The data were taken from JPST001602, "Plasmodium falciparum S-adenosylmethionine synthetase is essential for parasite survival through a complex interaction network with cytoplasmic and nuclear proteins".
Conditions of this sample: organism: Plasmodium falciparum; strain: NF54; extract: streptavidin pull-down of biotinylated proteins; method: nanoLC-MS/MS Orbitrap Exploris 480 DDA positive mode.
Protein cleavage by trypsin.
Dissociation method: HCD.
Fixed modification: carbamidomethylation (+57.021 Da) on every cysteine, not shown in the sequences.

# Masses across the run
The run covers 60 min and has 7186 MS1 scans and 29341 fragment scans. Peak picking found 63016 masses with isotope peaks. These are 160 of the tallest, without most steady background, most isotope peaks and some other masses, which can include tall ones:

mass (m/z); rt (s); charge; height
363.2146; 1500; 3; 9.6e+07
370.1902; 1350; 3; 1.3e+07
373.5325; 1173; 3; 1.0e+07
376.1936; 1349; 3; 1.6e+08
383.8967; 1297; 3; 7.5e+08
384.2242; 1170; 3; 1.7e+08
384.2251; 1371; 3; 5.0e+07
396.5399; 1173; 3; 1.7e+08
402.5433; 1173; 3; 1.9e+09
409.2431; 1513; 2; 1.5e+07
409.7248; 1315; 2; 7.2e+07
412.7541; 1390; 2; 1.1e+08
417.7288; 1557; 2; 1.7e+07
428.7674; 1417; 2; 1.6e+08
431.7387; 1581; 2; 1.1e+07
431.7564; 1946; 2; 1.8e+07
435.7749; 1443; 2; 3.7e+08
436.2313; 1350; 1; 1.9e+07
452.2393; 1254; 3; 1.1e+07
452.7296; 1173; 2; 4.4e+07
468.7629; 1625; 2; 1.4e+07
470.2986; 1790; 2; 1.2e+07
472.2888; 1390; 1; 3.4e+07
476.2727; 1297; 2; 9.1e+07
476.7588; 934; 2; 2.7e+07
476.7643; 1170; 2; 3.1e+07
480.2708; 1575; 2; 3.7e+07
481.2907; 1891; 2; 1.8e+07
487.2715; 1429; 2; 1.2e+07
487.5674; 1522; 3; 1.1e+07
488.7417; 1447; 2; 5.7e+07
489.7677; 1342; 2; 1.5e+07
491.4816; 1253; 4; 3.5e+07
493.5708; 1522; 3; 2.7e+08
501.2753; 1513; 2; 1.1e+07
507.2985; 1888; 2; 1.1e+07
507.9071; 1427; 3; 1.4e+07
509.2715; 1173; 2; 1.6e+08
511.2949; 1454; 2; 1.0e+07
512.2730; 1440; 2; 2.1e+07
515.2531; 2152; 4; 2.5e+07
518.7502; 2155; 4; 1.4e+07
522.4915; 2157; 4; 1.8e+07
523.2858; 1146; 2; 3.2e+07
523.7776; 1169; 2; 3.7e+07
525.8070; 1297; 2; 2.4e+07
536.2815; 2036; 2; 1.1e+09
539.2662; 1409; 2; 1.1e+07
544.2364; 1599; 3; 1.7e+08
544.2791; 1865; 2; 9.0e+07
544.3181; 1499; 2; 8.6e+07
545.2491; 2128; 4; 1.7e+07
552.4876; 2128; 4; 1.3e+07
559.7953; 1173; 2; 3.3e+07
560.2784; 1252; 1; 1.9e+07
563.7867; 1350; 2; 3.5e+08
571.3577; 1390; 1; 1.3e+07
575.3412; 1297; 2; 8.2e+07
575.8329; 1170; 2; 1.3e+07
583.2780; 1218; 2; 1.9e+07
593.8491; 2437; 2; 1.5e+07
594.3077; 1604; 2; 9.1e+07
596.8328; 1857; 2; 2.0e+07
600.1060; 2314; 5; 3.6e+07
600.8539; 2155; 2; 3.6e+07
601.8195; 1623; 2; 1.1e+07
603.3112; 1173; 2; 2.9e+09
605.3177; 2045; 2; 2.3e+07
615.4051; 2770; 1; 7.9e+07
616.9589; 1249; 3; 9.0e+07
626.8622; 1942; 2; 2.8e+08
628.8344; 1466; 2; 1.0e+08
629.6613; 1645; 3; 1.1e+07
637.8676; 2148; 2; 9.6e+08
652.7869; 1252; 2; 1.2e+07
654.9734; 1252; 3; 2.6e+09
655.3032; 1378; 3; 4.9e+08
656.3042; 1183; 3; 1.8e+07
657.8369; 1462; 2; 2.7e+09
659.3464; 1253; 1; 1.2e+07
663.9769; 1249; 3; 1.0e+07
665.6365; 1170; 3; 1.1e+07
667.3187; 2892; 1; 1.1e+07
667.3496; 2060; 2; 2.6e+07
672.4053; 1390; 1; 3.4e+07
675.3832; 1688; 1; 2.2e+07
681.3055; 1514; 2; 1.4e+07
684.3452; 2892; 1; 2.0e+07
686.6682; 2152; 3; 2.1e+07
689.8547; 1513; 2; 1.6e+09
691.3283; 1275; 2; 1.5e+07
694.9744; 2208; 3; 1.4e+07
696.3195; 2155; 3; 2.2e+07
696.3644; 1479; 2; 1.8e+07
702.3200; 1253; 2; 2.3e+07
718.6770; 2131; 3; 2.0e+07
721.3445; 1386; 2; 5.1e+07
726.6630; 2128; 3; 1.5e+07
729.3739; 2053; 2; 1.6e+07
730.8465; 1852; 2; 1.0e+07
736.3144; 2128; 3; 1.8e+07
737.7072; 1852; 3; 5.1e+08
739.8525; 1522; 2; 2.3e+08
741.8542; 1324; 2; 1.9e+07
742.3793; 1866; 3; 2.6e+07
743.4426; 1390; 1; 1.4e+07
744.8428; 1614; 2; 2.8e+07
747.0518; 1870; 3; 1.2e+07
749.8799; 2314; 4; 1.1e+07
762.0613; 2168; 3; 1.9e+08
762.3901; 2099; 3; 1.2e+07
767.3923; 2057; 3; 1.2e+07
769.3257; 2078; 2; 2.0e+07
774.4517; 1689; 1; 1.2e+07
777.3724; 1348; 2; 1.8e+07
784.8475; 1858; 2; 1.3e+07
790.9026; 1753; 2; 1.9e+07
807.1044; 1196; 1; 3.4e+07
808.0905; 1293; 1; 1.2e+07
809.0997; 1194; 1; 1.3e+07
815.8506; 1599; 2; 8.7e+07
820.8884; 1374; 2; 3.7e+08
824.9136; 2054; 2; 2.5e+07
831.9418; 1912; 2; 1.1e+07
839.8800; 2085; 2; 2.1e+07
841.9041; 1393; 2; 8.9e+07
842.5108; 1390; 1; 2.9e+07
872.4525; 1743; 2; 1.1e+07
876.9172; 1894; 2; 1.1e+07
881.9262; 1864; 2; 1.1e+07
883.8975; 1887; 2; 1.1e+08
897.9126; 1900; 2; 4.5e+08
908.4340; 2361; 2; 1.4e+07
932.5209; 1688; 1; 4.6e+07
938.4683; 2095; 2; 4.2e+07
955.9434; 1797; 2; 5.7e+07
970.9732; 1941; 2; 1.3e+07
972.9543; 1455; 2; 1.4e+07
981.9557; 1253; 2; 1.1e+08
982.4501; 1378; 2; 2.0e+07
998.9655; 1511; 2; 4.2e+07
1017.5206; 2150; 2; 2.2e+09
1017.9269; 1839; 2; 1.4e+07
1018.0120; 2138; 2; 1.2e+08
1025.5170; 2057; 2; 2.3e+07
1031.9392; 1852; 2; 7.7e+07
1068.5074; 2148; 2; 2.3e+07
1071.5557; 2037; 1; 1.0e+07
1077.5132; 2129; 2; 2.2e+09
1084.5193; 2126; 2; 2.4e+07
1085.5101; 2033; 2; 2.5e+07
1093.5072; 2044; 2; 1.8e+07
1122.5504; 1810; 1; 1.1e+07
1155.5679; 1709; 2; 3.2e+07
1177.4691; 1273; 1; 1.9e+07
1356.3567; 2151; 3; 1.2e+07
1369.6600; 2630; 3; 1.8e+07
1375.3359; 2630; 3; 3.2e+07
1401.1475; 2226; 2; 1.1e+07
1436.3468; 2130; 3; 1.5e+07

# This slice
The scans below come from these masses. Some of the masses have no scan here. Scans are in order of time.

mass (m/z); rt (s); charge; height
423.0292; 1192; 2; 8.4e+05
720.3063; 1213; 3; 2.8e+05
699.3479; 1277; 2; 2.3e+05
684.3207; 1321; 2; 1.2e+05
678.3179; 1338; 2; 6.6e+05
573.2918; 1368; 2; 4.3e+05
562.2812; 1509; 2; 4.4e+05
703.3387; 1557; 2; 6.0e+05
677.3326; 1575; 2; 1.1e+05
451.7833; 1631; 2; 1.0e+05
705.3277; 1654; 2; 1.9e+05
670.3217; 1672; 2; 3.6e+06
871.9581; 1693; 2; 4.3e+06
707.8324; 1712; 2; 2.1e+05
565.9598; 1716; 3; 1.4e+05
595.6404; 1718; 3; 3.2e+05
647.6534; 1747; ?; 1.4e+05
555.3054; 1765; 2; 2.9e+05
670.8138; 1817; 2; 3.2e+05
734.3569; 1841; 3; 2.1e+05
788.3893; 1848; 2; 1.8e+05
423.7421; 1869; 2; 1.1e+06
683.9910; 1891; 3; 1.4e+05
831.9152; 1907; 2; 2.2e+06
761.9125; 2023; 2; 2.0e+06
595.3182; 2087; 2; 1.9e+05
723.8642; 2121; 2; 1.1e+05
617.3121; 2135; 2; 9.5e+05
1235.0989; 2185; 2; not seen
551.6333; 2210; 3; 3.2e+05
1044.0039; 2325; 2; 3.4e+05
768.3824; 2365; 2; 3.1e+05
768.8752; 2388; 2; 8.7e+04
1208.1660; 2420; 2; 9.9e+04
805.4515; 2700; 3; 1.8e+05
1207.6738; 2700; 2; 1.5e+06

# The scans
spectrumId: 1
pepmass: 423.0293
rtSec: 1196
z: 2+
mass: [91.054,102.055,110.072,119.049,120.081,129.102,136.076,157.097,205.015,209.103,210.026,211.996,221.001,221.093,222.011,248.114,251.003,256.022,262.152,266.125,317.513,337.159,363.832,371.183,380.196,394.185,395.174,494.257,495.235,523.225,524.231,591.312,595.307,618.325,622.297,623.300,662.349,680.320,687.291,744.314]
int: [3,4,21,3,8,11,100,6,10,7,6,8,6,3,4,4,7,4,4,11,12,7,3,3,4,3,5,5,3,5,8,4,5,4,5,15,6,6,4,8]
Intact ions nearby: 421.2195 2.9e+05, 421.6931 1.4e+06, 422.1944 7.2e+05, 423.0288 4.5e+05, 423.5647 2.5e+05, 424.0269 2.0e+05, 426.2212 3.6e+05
ID: no reliable match

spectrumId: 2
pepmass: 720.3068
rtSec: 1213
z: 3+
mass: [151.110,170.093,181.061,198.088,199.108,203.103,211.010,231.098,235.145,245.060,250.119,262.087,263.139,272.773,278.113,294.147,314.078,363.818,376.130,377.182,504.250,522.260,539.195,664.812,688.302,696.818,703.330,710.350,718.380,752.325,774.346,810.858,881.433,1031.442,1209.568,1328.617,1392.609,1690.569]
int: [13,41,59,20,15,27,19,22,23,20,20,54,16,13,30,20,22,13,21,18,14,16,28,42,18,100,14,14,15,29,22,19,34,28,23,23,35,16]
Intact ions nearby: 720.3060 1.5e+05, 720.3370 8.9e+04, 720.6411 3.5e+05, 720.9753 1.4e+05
ID: NM[+15.9949]NYVEPTYEQHDDIM[+15.9949]K [99%]
Peak labels: [(198.088, "b2-CH4SO"), (199.108, "PT internal"), (235.145, "YV-CO internal"), (245.060, "b2-NH3"), (250.119, "NY-CO internal"), (262.087, "b2"), (263.139, "YV internal"), (278.113, "NY internal"), (294.147, "y2"), (376.130, "b3"), (377.182, "NYV internal"), (504.250, "y4-H2O"), (522.260, "y4"), (539.195, "b4"), (664.812, "y11-CH4SO 2+"), (688.302, "y11-NH3 2+"), (696.818, "y11 2+"), (710.350, "y6-CH4SO"), (752.325, "y12-H2O 2+"), (774.346, "y6"), (810.858, "y13 2+"), (1031.442, "y8"), (1328.617, "y11-CH4SO"), (1392.609, "y11")]

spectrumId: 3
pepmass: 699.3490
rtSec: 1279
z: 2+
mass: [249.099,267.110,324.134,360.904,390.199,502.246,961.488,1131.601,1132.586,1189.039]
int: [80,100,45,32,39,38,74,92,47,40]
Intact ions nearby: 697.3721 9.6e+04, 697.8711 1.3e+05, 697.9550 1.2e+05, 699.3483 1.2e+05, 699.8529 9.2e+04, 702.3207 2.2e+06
ID: EHGITVEELNEK [90%]
Peak labels: [(249.099, "b2-H2O"), (267.110, "b2"), (324.134, "b3"), (390.199, "y3"), (961.488, "y8"), (1131.601, "y10")]

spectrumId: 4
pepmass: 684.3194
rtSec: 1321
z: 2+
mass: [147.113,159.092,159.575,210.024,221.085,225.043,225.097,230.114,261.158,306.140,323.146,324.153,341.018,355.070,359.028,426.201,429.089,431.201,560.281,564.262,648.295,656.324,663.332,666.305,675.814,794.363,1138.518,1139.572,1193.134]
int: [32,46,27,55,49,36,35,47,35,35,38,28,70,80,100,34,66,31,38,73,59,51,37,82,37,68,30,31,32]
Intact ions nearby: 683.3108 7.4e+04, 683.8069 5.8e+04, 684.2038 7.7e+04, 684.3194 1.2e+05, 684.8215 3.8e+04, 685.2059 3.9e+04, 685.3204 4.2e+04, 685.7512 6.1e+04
ID: QTVNMMVSTDGGK [99%]
Peak labels: [(147.113, "y1"), (230.114, "b2"), (261.158, "y3"), (426.201, "b4-NH3"), (564.262, "y6"), (663.332, "y7"), (675.814, "parent-NH3 2+"), (794.363, "y8"), (1138.518, "y11")]

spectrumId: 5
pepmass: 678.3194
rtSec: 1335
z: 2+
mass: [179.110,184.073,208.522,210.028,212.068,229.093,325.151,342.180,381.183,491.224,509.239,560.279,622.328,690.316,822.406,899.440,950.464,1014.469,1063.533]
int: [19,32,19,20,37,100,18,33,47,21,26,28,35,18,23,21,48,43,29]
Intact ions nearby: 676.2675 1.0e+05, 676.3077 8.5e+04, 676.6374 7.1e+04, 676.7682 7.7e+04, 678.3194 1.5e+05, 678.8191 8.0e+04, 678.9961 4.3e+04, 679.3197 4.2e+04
ID: NNLDNYIQSM[+15.9949]K [99%]
Peak labels: [(212.068, "b2-NH3"), (229.093, "b2"), (325.151, "b3-NH3"), (342.180, "b3"), (381.183, "y3"), (491.224, "y4-H2O"), (509.239, "y4"), (622.328, "y5"), (899.440, "y7"), (950.464, "y8-CH4SO"), (1014.469, "y8")]

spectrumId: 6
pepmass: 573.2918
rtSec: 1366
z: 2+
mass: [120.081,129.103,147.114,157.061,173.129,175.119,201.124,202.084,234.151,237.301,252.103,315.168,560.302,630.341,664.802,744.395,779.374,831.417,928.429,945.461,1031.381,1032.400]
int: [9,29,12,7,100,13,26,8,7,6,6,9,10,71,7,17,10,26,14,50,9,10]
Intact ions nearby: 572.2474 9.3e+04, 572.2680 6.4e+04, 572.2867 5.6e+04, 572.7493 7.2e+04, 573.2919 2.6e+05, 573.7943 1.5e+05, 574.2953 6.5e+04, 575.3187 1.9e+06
ID: SINSNPMNIR [99%]
Peak labels: [(173.129, "a2"), (175.119, "y1"), (201.124, "b2"), (202.084, "NS internal"), (315.168, "b3"), (630.341, "y5"), (831.417, "y7"), (928.429, "y8-NH3"), (945.461, "y8")]

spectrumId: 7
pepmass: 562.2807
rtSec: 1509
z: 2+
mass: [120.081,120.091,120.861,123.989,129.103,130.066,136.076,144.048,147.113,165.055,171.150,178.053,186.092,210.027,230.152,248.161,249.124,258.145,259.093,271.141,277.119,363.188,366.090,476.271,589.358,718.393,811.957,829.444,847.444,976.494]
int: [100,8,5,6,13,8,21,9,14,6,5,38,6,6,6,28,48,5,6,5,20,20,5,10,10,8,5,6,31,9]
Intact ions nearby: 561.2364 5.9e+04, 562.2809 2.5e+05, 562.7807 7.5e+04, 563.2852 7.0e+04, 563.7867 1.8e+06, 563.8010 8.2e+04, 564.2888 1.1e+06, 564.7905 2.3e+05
ID: FEEELIDTK [99%]
Peak labels: [(120.081, "F immonium"), (129.103, "y1-H2O"), (147.113, "y1"), (230.152, "y2-H2O"), (248.161, "y2"), (249.124, "a2"), (259.093, "EE internal"), (277.119, "b2"), (363.188, "y3"), (476.271, "y4"), (589.358, "y5"), (847.444, "y7"), (976.494, "y8")]

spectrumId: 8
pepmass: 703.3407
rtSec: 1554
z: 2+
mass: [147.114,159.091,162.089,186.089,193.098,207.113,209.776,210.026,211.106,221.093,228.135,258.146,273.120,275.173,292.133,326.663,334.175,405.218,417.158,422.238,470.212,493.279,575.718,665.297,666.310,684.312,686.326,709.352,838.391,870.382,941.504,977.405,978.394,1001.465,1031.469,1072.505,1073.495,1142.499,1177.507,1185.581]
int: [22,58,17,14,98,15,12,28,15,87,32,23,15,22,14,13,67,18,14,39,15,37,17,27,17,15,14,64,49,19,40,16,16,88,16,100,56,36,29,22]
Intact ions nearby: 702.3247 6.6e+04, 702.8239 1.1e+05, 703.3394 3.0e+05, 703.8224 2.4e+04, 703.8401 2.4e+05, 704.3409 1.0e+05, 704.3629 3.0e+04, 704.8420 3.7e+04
ID: GYIAYESEAFQK [99%]
Peak labels: [(147.114, "y1"), (193.098, "a2"), (221.093, "b2"), (258.146, "y2-NH3"), (275.173, "y2"), (334.175, "b3"), (405.218, "b4"), (422.238, "y3"), (493.279, "y4"), (666.310, "y11-NH3 2+"), (709.352, "y6"), (838.391, "y7"), (1001.465, "y8"), (1072.505, "y9"), (1185.581, "y10")]

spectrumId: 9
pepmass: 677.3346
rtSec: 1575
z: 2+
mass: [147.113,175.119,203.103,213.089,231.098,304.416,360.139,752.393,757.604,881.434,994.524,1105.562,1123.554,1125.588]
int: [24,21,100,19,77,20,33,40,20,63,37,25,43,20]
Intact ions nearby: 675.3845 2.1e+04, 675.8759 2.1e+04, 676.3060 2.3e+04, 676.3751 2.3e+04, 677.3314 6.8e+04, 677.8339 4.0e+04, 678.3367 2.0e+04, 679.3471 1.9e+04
ID: TEELEDVYISR [99%]
Peak labels: [(175.119, "y1"), (203.103, "a2"), (213.089, "b2-H2O"), (231.098, "b2"), (360.139, "b3"), (752.393, "y6"), (881.434, "y7"), (994.524, "y8"), (1105.562, "y9-H2O"), (1123.554, "y9")]

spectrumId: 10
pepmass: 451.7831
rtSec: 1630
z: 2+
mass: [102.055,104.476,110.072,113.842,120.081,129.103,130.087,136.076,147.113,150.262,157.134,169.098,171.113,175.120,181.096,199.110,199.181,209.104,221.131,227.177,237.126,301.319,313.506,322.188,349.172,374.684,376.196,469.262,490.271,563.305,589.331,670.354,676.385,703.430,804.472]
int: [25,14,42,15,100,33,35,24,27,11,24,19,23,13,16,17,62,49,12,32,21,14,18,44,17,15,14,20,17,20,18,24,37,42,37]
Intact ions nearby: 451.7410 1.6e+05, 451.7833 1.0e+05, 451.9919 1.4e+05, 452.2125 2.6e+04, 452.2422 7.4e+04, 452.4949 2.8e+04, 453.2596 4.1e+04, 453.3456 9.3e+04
ID: ILILTSDK [95%]
Peak labels: [(129.103, "y1-H2O"), (130.087, "y1-NH3"), (147.113, "y1"), (199.181, "a2"), (227.177, "b2"), (349.172, "y3"), (563.305, "y5"), (676.385, "y6")]

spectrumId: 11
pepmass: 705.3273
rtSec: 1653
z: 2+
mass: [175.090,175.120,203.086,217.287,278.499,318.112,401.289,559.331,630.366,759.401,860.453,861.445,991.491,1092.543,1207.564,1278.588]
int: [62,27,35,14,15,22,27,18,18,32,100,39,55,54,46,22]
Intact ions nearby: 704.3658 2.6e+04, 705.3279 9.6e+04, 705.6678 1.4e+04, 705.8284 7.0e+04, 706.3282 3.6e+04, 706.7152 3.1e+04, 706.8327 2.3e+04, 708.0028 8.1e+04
ID: MADTMTENDLLR [99%]
Peak labels: [(175.090, "a2"), (175.120, "y1"), (203.086, "b2"), (318.112, "b3"), (401.289, "y3"), (630.366, "y5"), (759.401, "y6"), (860.453, "y7"), (991.491, "y8"), (1092.543, "y9"), (1207.564, "y10"), (1278.588, "y11")]

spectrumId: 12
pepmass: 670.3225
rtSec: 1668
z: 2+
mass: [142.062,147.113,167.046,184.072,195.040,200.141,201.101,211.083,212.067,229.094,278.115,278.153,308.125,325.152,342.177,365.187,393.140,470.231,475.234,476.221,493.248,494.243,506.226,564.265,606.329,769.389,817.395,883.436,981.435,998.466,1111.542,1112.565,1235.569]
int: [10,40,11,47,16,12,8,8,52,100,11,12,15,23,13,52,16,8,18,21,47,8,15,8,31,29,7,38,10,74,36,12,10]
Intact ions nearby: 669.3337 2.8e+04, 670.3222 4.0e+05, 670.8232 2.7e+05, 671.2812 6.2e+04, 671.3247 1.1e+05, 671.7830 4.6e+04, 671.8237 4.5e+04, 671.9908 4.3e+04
Relative to scan 5, the neutral mass is about 15.99 Da lighter. Shared peaks include that scan's b2 and b3. Moved by the same mass: scan 5's y3 to 365.187, y4 to 493.248, y5 to 606.329, y7 to 883.436, y8 to 998.466.
ID: NNLDNYIQSMK [99%]
Peak labels: [(147.113, "y1"), (201.101, "a2"), (211.083, "b2-H2O"), (212.067, "b2-NH3"), (229.094, "b2"), (278.115, "NY internal"), (278.153, "y2"), (325.152, "b3-NH3"), (342.177, "b3"), (365.187, "y3"), (393.140, "DNY internal"), (475.234, "y4-H2O"), (476.221, "y4-NH3"), (493.248, "y4"), (506.226, "LDNY internal"), (606.329, "y5"), (769.389, "y6"), (883.436, "y7"), (981.435, "y8-NH3"), (998.466, "y8"), (1111.542, "y9")]

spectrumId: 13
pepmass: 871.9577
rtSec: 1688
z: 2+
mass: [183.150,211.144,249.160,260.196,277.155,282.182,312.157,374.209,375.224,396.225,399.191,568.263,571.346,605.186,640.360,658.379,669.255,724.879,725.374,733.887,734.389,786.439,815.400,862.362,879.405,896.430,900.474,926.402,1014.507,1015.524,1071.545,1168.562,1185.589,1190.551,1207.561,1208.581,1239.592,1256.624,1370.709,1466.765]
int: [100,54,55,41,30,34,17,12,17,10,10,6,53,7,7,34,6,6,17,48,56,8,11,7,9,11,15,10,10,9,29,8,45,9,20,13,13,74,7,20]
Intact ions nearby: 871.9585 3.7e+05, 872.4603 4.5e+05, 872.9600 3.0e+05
ID: LYPIANGNNQSPVDIK [99%]
Peak labels: [(183.150, "PI-CO internal"), (211.144, "PI internal"), (249.160, "a2"), (260.196, "y2"), (277.155, "b2"), (282.182, "PIA internal"), (312.157, "PVD internal"), (374.209, "b3"), (375.224, "y3"), (396.225, "PIAN internal"), (399.191, "SPVD internal"), (571.346, "y5"), (640.360, "y6-H2O"), (658.379, "y6"), (724.879, "y14-H2O 2+"), (725.374, "y14-NH3 2+"), (733.887, "y14 2+"), (734.389, "y14 2+ M+1"), (786.439, "y7"), (900.474, "y8"), (1071.545, "y10"), (1168.562, "y11-NH3"), (1185.589, "y11"), (1239.592, "y12-NH3"), (1256.624, "y12"), (1466.765, "y14")]

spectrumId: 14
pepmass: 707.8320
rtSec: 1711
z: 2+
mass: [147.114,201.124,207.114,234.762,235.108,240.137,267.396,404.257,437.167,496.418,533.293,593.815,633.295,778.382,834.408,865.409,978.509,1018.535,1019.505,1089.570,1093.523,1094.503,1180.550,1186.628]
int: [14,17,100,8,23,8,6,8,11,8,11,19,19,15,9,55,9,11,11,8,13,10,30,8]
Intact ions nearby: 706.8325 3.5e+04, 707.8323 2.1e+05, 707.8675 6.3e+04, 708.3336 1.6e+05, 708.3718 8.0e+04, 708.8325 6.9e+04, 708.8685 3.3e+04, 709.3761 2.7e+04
ID: SFSDISNMEGSLK [99%]
Peak labels: [(147.114, "y1"), (201.124, "IS internal"), (207.114, "a2"), (235.108, "b2"), (404.257, "y4"), (437.167, "b4"), (533.293, "y5"), (778.382, "y7"), (865.409, "y8"), (978.509, "y9"), (1093.523, "y10"), (1180.550, "y11")]

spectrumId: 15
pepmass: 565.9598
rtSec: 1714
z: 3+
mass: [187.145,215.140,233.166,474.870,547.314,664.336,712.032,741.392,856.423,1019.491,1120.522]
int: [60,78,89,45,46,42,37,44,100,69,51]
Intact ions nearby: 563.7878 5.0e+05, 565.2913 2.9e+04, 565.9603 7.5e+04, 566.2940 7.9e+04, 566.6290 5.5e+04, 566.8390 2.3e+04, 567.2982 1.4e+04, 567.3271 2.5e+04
ID: LTIFTTYN[+0.9840]GHAEVTK [90%]
Peak labels: [(187.145, "a2"), (215.140, "b2"), (547.314, "y5"), (741.392, "y7"), (856.423, "y8"), (1019.491, "y9"), (1120.522, "y10")]

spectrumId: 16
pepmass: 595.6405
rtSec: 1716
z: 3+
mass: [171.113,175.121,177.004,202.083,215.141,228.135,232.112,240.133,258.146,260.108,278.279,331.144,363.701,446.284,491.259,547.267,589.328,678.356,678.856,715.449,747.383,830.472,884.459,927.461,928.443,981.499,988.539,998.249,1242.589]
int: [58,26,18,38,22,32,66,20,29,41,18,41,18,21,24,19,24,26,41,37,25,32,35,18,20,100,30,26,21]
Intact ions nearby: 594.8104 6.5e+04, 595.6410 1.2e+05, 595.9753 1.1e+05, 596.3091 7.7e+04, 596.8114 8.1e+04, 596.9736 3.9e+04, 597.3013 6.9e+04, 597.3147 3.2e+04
ID: VACVINFPHGTDVVEK [99%]
Peak labels: [(171.113, "b2"), (228.135, "IN internal"), (232.112, "CV-CO internal"), (258.146, "y2-H2O"), (260.108, "CV internal"), (331.144, "b3"), (491.259, "y9 2+"), (589.328, "y5"), (678.356, "y12 2+"), (678.856, "y12 2+ M+1"), (747.383, "y7"), (884.459, "y8"), (981.499, "y9"), (1242.589, "y11")]

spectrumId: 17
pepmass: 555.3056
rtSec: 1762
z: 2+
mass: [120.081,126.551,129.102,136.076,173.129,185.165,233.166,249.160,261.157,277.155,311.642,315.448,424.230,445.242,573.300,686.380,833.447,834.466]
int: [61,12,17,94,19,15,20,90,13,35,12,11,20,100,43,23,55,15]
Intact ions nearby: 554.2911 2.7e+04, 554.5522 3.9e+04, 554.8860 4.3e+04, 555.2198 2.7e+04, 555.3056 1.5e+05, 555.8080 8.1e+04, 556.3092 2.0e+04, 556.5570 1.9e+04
ID: YIFLGAPGSGK [90%]
Peak labels: [(120.081, "F immonium"), (129.102, "y1-H2O"), (136.076, "Y immonium"), (249.160, "a2"), (277.155, "b2"), (424.230, "b3"), (445.242, "y5"), (573.300, "y7"), (686.380, "y8"), (833.447, "y9")]

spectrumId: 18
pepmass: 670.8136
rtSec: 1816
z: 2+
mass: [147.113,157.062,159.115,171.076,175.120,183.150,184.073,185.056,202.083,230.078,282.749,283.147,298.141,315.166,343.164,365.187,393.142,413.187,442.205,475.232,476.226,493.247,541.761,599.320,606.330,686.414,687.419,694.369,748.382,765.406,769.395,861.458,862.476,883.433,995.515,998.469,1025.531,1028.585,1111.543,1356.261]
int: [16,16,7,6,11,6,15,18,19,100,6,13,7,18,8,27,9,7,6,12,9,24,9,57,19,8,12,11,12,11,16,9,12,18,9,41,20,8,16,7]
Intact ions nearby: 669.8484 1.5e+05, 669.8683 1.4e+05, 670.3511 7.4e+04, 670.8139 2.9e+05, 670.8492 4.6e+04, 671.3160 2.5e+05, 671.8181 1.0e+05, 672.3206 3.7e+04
Against scan 12, the neutral mass is about 0.98 Da heavier. Recurring here: scan 12's y1, y3, y4, y5, y6, y7, y8 and y9. Moved by the same mass: scan 12's b2 to 230.078, b3 to 343.164.
ID: N[+0.9840]NLDNYIQSMK [65%]; NN[+0.9840]LDNYIQSMK [35%]
The fragments leave the site open.
Peak labels, taking the likeliest candidate: [(147.113, "y1"), (202.083, "a2"), (230.078, "b2"), (315.166, "a3"), (343.164, "b3"), (365.187, "y3"), (393.142, "DNY internal"), (475.232, "y4-H2O"), (476.226, "y4-NH3"), (493.247, "y4"), (606.330, "y5"), (769.395, "y6"), (883.433, "y7"), (998.469, "y8"), (1111.543, "y9")]

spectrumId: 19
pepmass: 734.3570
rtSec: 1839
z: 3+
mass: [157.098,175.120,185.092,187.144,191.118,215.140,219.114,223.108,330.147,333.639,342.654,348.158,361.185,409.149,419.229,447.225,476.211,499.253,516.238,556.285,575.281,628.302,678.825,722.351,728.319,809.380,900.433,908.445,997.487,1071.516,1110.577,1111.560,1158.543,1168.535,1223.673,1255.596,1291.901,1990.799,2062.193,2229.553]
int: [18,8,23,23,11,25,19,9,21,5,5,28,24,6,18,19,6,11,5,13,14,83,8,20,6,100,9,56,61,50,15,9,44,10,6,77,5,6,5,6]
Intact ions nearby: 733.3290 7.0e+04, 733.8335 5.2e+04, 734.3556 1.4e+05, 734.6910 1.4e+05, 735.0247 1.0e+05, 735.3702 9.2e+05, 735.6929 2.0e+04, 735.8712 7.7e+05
ID: FAIENNCEILPCALHGTNK [85%]; another sequence or form [15%]
Peak labels: [(191.118, "a2"), (219.114, "b2"), (419.229, "y4"), (499.253, "y9 2+"), (556.285, "y5"), (575.281, "b5"), (900.433, "y8"), (997.487, "y9"), (1110.577, "y10"), (1223.673, "y11")]

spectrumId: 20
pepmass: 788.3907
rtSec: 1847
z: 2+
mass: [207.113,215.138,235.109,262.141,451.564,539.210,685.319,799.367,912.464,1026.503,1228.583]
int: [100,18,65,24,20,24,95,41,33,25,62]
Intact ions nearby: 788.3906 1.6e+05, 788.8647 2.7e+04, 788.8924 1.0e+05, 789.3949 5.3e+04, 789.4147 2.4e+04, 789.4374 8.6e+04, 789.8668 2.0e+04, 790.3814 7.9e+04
ID: SFITTNINPYYDK [99%]
Peak labels: [(207.113, "a2"), (215.138, "IT internal"), (235.109, "b2"), (262.141, "y2"), (685.319, "y5"), (799.367, "y6"), (912.464, "y7"), (1026.503, "y8"), (1228.583, "y10")]

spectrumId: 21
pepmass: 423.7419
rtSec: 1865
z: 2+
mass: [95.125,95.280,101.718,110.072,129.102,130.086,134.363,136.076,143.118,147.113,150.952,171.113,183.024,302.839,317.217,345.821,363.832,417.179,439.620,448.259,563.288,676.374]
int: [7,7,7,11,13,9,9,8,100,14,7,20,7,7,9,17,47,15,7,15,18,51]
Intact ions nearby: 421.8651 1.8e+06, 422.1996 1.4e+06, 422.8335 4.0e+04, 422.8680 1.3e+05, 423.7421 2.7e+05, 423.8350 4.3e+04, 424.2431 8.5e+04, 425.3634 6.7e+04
ID: GILDMGIK [99%]
Peak labels: [(129.102, "y1-H2O"), (130.086, "y1-NH3"), (143.118, "a2"), (147.113, "y1"), (171.113, "b2"), (317.217, "y3"), (417.179, "LDMG internal"), (448.259, "y4"), (563.288, "y5"), (676.374, "y6")]

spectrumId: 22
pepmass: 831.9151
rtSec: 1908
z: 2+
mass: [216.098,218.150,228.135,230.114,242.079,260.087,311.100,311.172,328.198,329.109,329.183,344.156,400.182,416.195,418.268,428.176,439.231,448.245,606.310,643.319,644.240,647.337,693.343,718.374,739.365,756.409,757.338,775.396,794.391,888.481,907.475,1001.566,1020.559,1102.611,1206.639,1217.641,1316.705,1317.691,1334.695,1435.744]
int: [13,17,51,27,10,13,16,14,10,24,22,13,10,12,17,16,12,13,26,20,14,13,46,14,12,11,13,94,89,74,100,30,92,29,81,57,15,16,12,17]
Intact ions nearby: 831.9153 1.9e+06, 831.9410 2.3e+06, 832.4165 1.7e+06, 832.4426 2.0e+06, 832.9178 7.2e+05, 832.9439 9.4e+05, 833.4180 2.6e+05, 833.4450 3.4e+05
ID: N[+0.9840]GSSVDTLLGANDSALK [98%]
Peak labels: [(242.079, "b3-H2O"), (260.087, "b3"), (329.109, "b4-H2O"), (418.268, "y4"), (428.176, "b5-H2O"), (647.337, "y6"), (718.374, "y7"), (757.338, "b8-H2O"), (775.396, "y8"), (888.481, "y9"), (1001.566, "y10"), (1102.611, "y11"), (1217.641, "y12"), (1316.705, "y13")]

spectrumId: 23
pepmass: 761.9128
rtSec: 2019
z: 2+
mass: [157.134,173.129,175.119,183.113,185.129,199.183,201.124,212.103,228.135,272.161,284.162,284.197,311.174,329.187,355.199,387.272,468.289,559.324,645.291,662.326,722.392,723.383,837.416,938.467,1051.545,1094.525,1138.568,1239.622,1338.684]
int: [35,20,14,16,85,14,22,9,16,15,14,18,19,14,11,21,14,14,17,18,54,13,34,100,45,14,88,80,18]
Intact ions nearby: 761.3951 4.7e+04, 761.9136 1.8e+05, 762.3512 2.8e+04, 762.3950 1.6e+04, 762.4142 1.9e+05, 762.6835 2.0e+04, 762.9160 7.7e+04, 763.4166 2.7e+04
ID: IAVTSLTDYGDVIR [99%]
Peak labels: [(157.134, "a2"), (173.129, "VT-CO internal"), (175.119, "y1"), (183.113, "VT-H2O internal"), (185.129, "b2"), (201.124, "VT internal"), (272.161, "AVT internal"), (284.197, "b3"), (387.272, "y3"), (559.324, "y5"), (722.392, "y6"), (837.416, "y7"), (938.467, "y8"), (1051.545, "y9"), (1138.568, "y10"), (1239.622, "y11"), (1338.684, "y12")]

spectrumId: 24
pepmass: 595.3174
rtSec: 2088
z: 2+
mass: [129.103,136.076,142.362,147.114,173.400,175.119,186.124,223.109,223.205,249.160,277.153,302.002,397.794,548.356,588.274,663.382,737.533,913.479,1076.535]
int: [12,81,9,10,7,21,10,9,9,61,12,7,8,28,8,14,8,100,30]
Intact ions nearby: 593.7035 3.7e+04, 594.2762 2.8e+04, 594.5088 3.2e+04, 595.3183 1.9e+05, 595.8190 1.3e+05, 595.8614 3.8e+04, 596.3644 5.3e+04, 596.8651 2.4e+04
ID: IYSYDIFIR [99%]
Peak labels: [(136.076, "Y immonium"), (175.119, "y1"), (249.160, "a2"), (277.153, "b2"), (548.356, "y4"), (663.382, "y5"), (913.479, "y7"), (1076.535, "y8")]

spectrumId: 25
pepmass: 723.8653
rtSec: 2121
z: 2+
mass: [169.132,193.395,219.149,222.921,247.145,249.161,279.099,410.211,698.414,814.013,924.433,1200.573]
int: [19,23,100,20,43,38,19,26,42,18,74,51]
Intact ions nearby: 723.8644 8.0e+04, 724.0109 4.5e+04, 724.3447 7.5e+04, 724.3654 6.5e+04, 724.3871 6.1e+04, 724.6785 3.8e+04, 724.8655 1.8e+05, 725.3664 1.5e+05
ID: FVYISDGLFEEK [90%]
Peak labels: [(219.149, "a2"), (247.145, "b2"), (410.211, "b3"), (924.433, "y8"), (1200.573, "y10")]

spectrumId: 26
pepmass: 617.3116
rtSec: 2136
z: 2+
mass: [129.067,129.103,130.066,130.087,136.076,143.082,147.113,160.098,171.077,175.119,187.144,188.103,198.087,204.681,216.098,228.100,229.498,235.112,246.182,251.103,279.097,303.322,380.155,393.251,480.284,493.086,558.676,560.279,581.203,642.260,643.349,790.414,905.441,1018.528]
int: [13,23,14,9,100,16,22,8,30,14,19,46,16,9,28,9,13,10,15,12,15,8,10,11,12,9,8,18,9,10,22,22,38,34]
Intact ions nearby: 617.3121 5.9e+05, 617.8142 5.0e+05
ID: NTLDFYSFVK [99%]
Peak labels: [(129.103, "y1-H2O"), (130.087, "y1-NH3"), (136.076, "Y immonium"), (147.113, "y1"), (188.103, "a2"), (198.087, "b2-H2O"), (216.098, "b2"), (246.182, "y2"), (251.103, "YS internal"), (393.251, "y3"), (480.284, "y4"), (643.349, "y5"), (790.414, "y6"), (905.441, "y7"), (1018.528, "y8")]

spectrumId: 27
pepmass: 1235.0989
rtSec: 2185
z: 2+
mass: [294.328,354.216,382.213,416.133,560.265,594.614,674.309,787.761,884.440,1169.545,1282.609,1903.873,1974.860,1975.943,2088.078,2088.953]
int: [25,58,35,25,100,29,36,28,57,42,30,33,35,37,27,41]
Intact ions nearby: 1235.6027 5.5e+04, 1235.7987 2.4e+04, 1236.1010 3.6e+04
ID: GPNILADDYLDINGNPINPQCR [90%]
Peak labels: [(354.216, "a4"), (382.213, "b4"), (560.265, "y4"), (674.309, "y5"), (884.440, "y7"), (1169.545, "y10"), (1282.609, "y11"), (1903.873, "y16"), (1974.860, "y17")]

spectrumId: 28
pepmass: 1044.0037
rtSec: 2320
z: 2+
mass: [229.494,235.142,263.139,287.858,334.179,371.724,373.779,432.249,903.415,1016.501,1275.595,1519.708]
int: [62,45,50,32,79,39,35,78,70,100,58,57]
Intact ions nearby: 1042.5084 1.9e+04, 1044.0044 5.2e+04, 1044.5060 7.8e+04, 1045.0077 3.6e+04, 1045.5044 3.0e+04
ID: YVAAYLMCVLGGNENPSTK [90%]
Peak labels: [(235.142, "a2"), (263.139, "b2"), (334.179, "b3"), (432.249, "y4"), (903.415, "y9"), (1016.501, "y10"), (1275.595, "y12"), (1519.708, "y14")]

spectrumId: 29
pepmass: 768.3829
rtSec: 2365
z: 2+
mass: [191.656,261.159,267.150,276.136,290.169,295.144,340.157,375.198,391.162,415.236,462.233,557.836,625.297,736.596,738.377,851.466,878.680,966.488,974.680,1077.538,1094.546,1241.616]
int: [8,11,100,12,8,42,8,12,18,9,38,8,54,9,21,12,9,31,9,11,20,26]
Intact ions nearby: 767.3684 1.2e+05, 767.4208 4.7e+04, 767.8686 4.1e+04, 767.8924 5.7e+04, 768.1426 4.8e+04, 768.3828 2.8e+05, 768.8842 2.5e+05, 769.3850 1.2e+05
ID: FFFQDLIYSNNK [99%]
Peak labels: [(261.159, "y2"), (267.150, "a2"), (276.136, "FQ internal"), (295.144, "b2"), (375.198, "y3"), (391.162, "FQD internal"), (462.233, "y4"), (625.297, "y5"), (738.377, "y6"), (851.466, "y7"), (966.488, "y8"), (1094.546, "y9"), (1241.616, "y10")]

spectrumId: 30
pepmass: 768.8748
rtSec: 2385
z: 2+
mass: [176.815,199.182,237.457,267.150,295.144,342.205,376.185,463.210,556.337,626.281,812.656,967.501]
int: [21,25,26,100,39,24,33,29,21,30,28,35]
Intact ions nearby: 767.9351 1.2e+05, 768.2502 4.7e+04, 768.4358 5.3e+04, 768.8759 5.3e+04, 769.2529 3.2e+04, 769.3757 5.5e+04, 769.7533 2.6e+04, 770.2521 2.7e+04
Against scan 29, the neutral mass is about 0.98 Da heavier. Shared peaks include that scan's b2. Moved by the same mass: scan 29's y3 to 376.185, y4 to 463.210, y5 to 626.281.
ID: FFFQDLIYSNN[+0.9840]K [55%]; FFFQDLIYSN[+0.9840]NK [30%]
The fragments leave the site open.
Peak labels, taking the likeliest candidate: [(267.150, "a2"), (295.144, "b2"), (342.205, "DLI internal"), (376.185, "y3"), (463.210, "y4"), (626.281, "y5")]

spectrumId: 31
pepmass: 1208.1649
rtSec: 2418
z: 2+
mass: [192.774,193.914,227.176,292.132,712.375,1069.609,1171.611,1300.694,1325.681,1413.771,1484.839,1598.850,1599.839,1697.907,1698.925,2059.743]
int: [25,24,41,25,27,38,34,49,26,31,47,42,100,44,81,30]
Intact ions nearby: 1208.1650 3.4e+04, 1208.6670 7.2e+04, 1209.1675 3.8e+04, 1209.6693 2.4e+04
ID: no reliable match

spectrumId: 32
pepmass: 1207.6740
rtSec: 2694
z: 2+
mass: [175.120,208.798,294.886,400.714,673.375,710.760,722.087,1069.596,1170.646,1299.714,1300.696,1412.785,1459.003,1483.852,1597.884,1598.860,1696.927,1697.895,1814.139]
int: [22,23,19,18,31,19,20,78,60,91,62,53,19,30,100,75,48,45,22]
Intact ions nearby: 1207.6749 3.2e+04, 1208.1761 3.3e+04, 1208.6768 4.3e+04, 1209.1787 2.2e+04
ID: LLYQSLVNAIETPISVQEAVAR [90%]
Peak labels: [(175.120, "y1"), (673.375, "y6"), (1069.596, "y10"), (1170.646, "y11"), (1299.714, "y12"), (1412.785, "y13"), (1597.884, "y15"), (1696.927, "y16")]

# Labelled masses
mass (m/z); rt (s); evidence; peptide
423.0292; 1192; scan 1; not assigned
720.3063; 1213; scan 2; NM[+15.9949]NYVEPTYEQHDDIM[+15.9949]K
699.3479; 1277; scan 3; EHGITVEELNEK
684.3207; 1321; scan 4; QTVNMMVSTDGGK
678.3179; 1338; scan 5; NNLDNYIQSM[+15.9949]K
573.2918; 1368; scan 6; SINSNPMNIR
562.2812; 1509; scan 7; FEEELIDTK
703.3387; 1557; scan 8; GYIAYESEAFQK
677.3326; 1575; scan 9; TEELEDVYISR
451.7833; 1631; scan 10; ILILTSDK
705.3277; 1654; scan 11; MADTMTENDLLR
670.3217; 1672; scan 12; NNLDNYIQSMK
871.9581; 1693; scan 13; LYPIANGNNQSPVDIK
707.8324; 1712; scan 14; SFSDISNMEGSLK
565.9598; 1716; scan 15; LTIFTTYN[+0.9840]GHAEVTK
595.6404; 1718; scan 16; VACVINFPHGTDVVEK
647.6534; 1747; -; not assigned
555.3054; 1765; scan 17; YIFLGAPGSGK
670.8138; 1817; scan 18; N[+0.9840]NLDNYIQSMK (site uncertain)
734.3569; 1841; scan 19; FAIENNCEILPCALHGTNK
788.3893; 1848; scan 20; SFITTNINPYYDK
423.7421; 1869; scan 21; GILDMGIK
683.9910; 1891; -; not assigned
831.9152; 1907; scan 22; N[+0.9840]GSSVDTLLGANDSALK
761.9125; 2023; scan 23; IAVTSLTDYGDVIR
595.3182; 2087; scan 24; IYSYDIFIR
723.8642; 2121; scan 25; FVYISDGLFEEK
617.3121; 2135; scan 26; NTLDFYSFVK
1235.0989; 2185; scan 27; GPNILADDYLDINGNPINPQCR
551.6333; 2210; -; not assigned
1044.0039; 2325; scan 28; YVAAYLMCVLGGNENPSTK
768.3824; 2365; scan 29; FFFQDLIYSNNK
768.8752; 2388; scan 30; FFFQDLIYSNN[+0.9840]K (site uncertain)
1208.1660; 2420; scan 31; not assigned
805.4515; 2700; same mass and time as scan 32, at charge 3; LLYQSLVNAIETPISVQEAVAR
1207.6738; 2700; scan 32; LLYQSLVNAIETPISVQEAVAR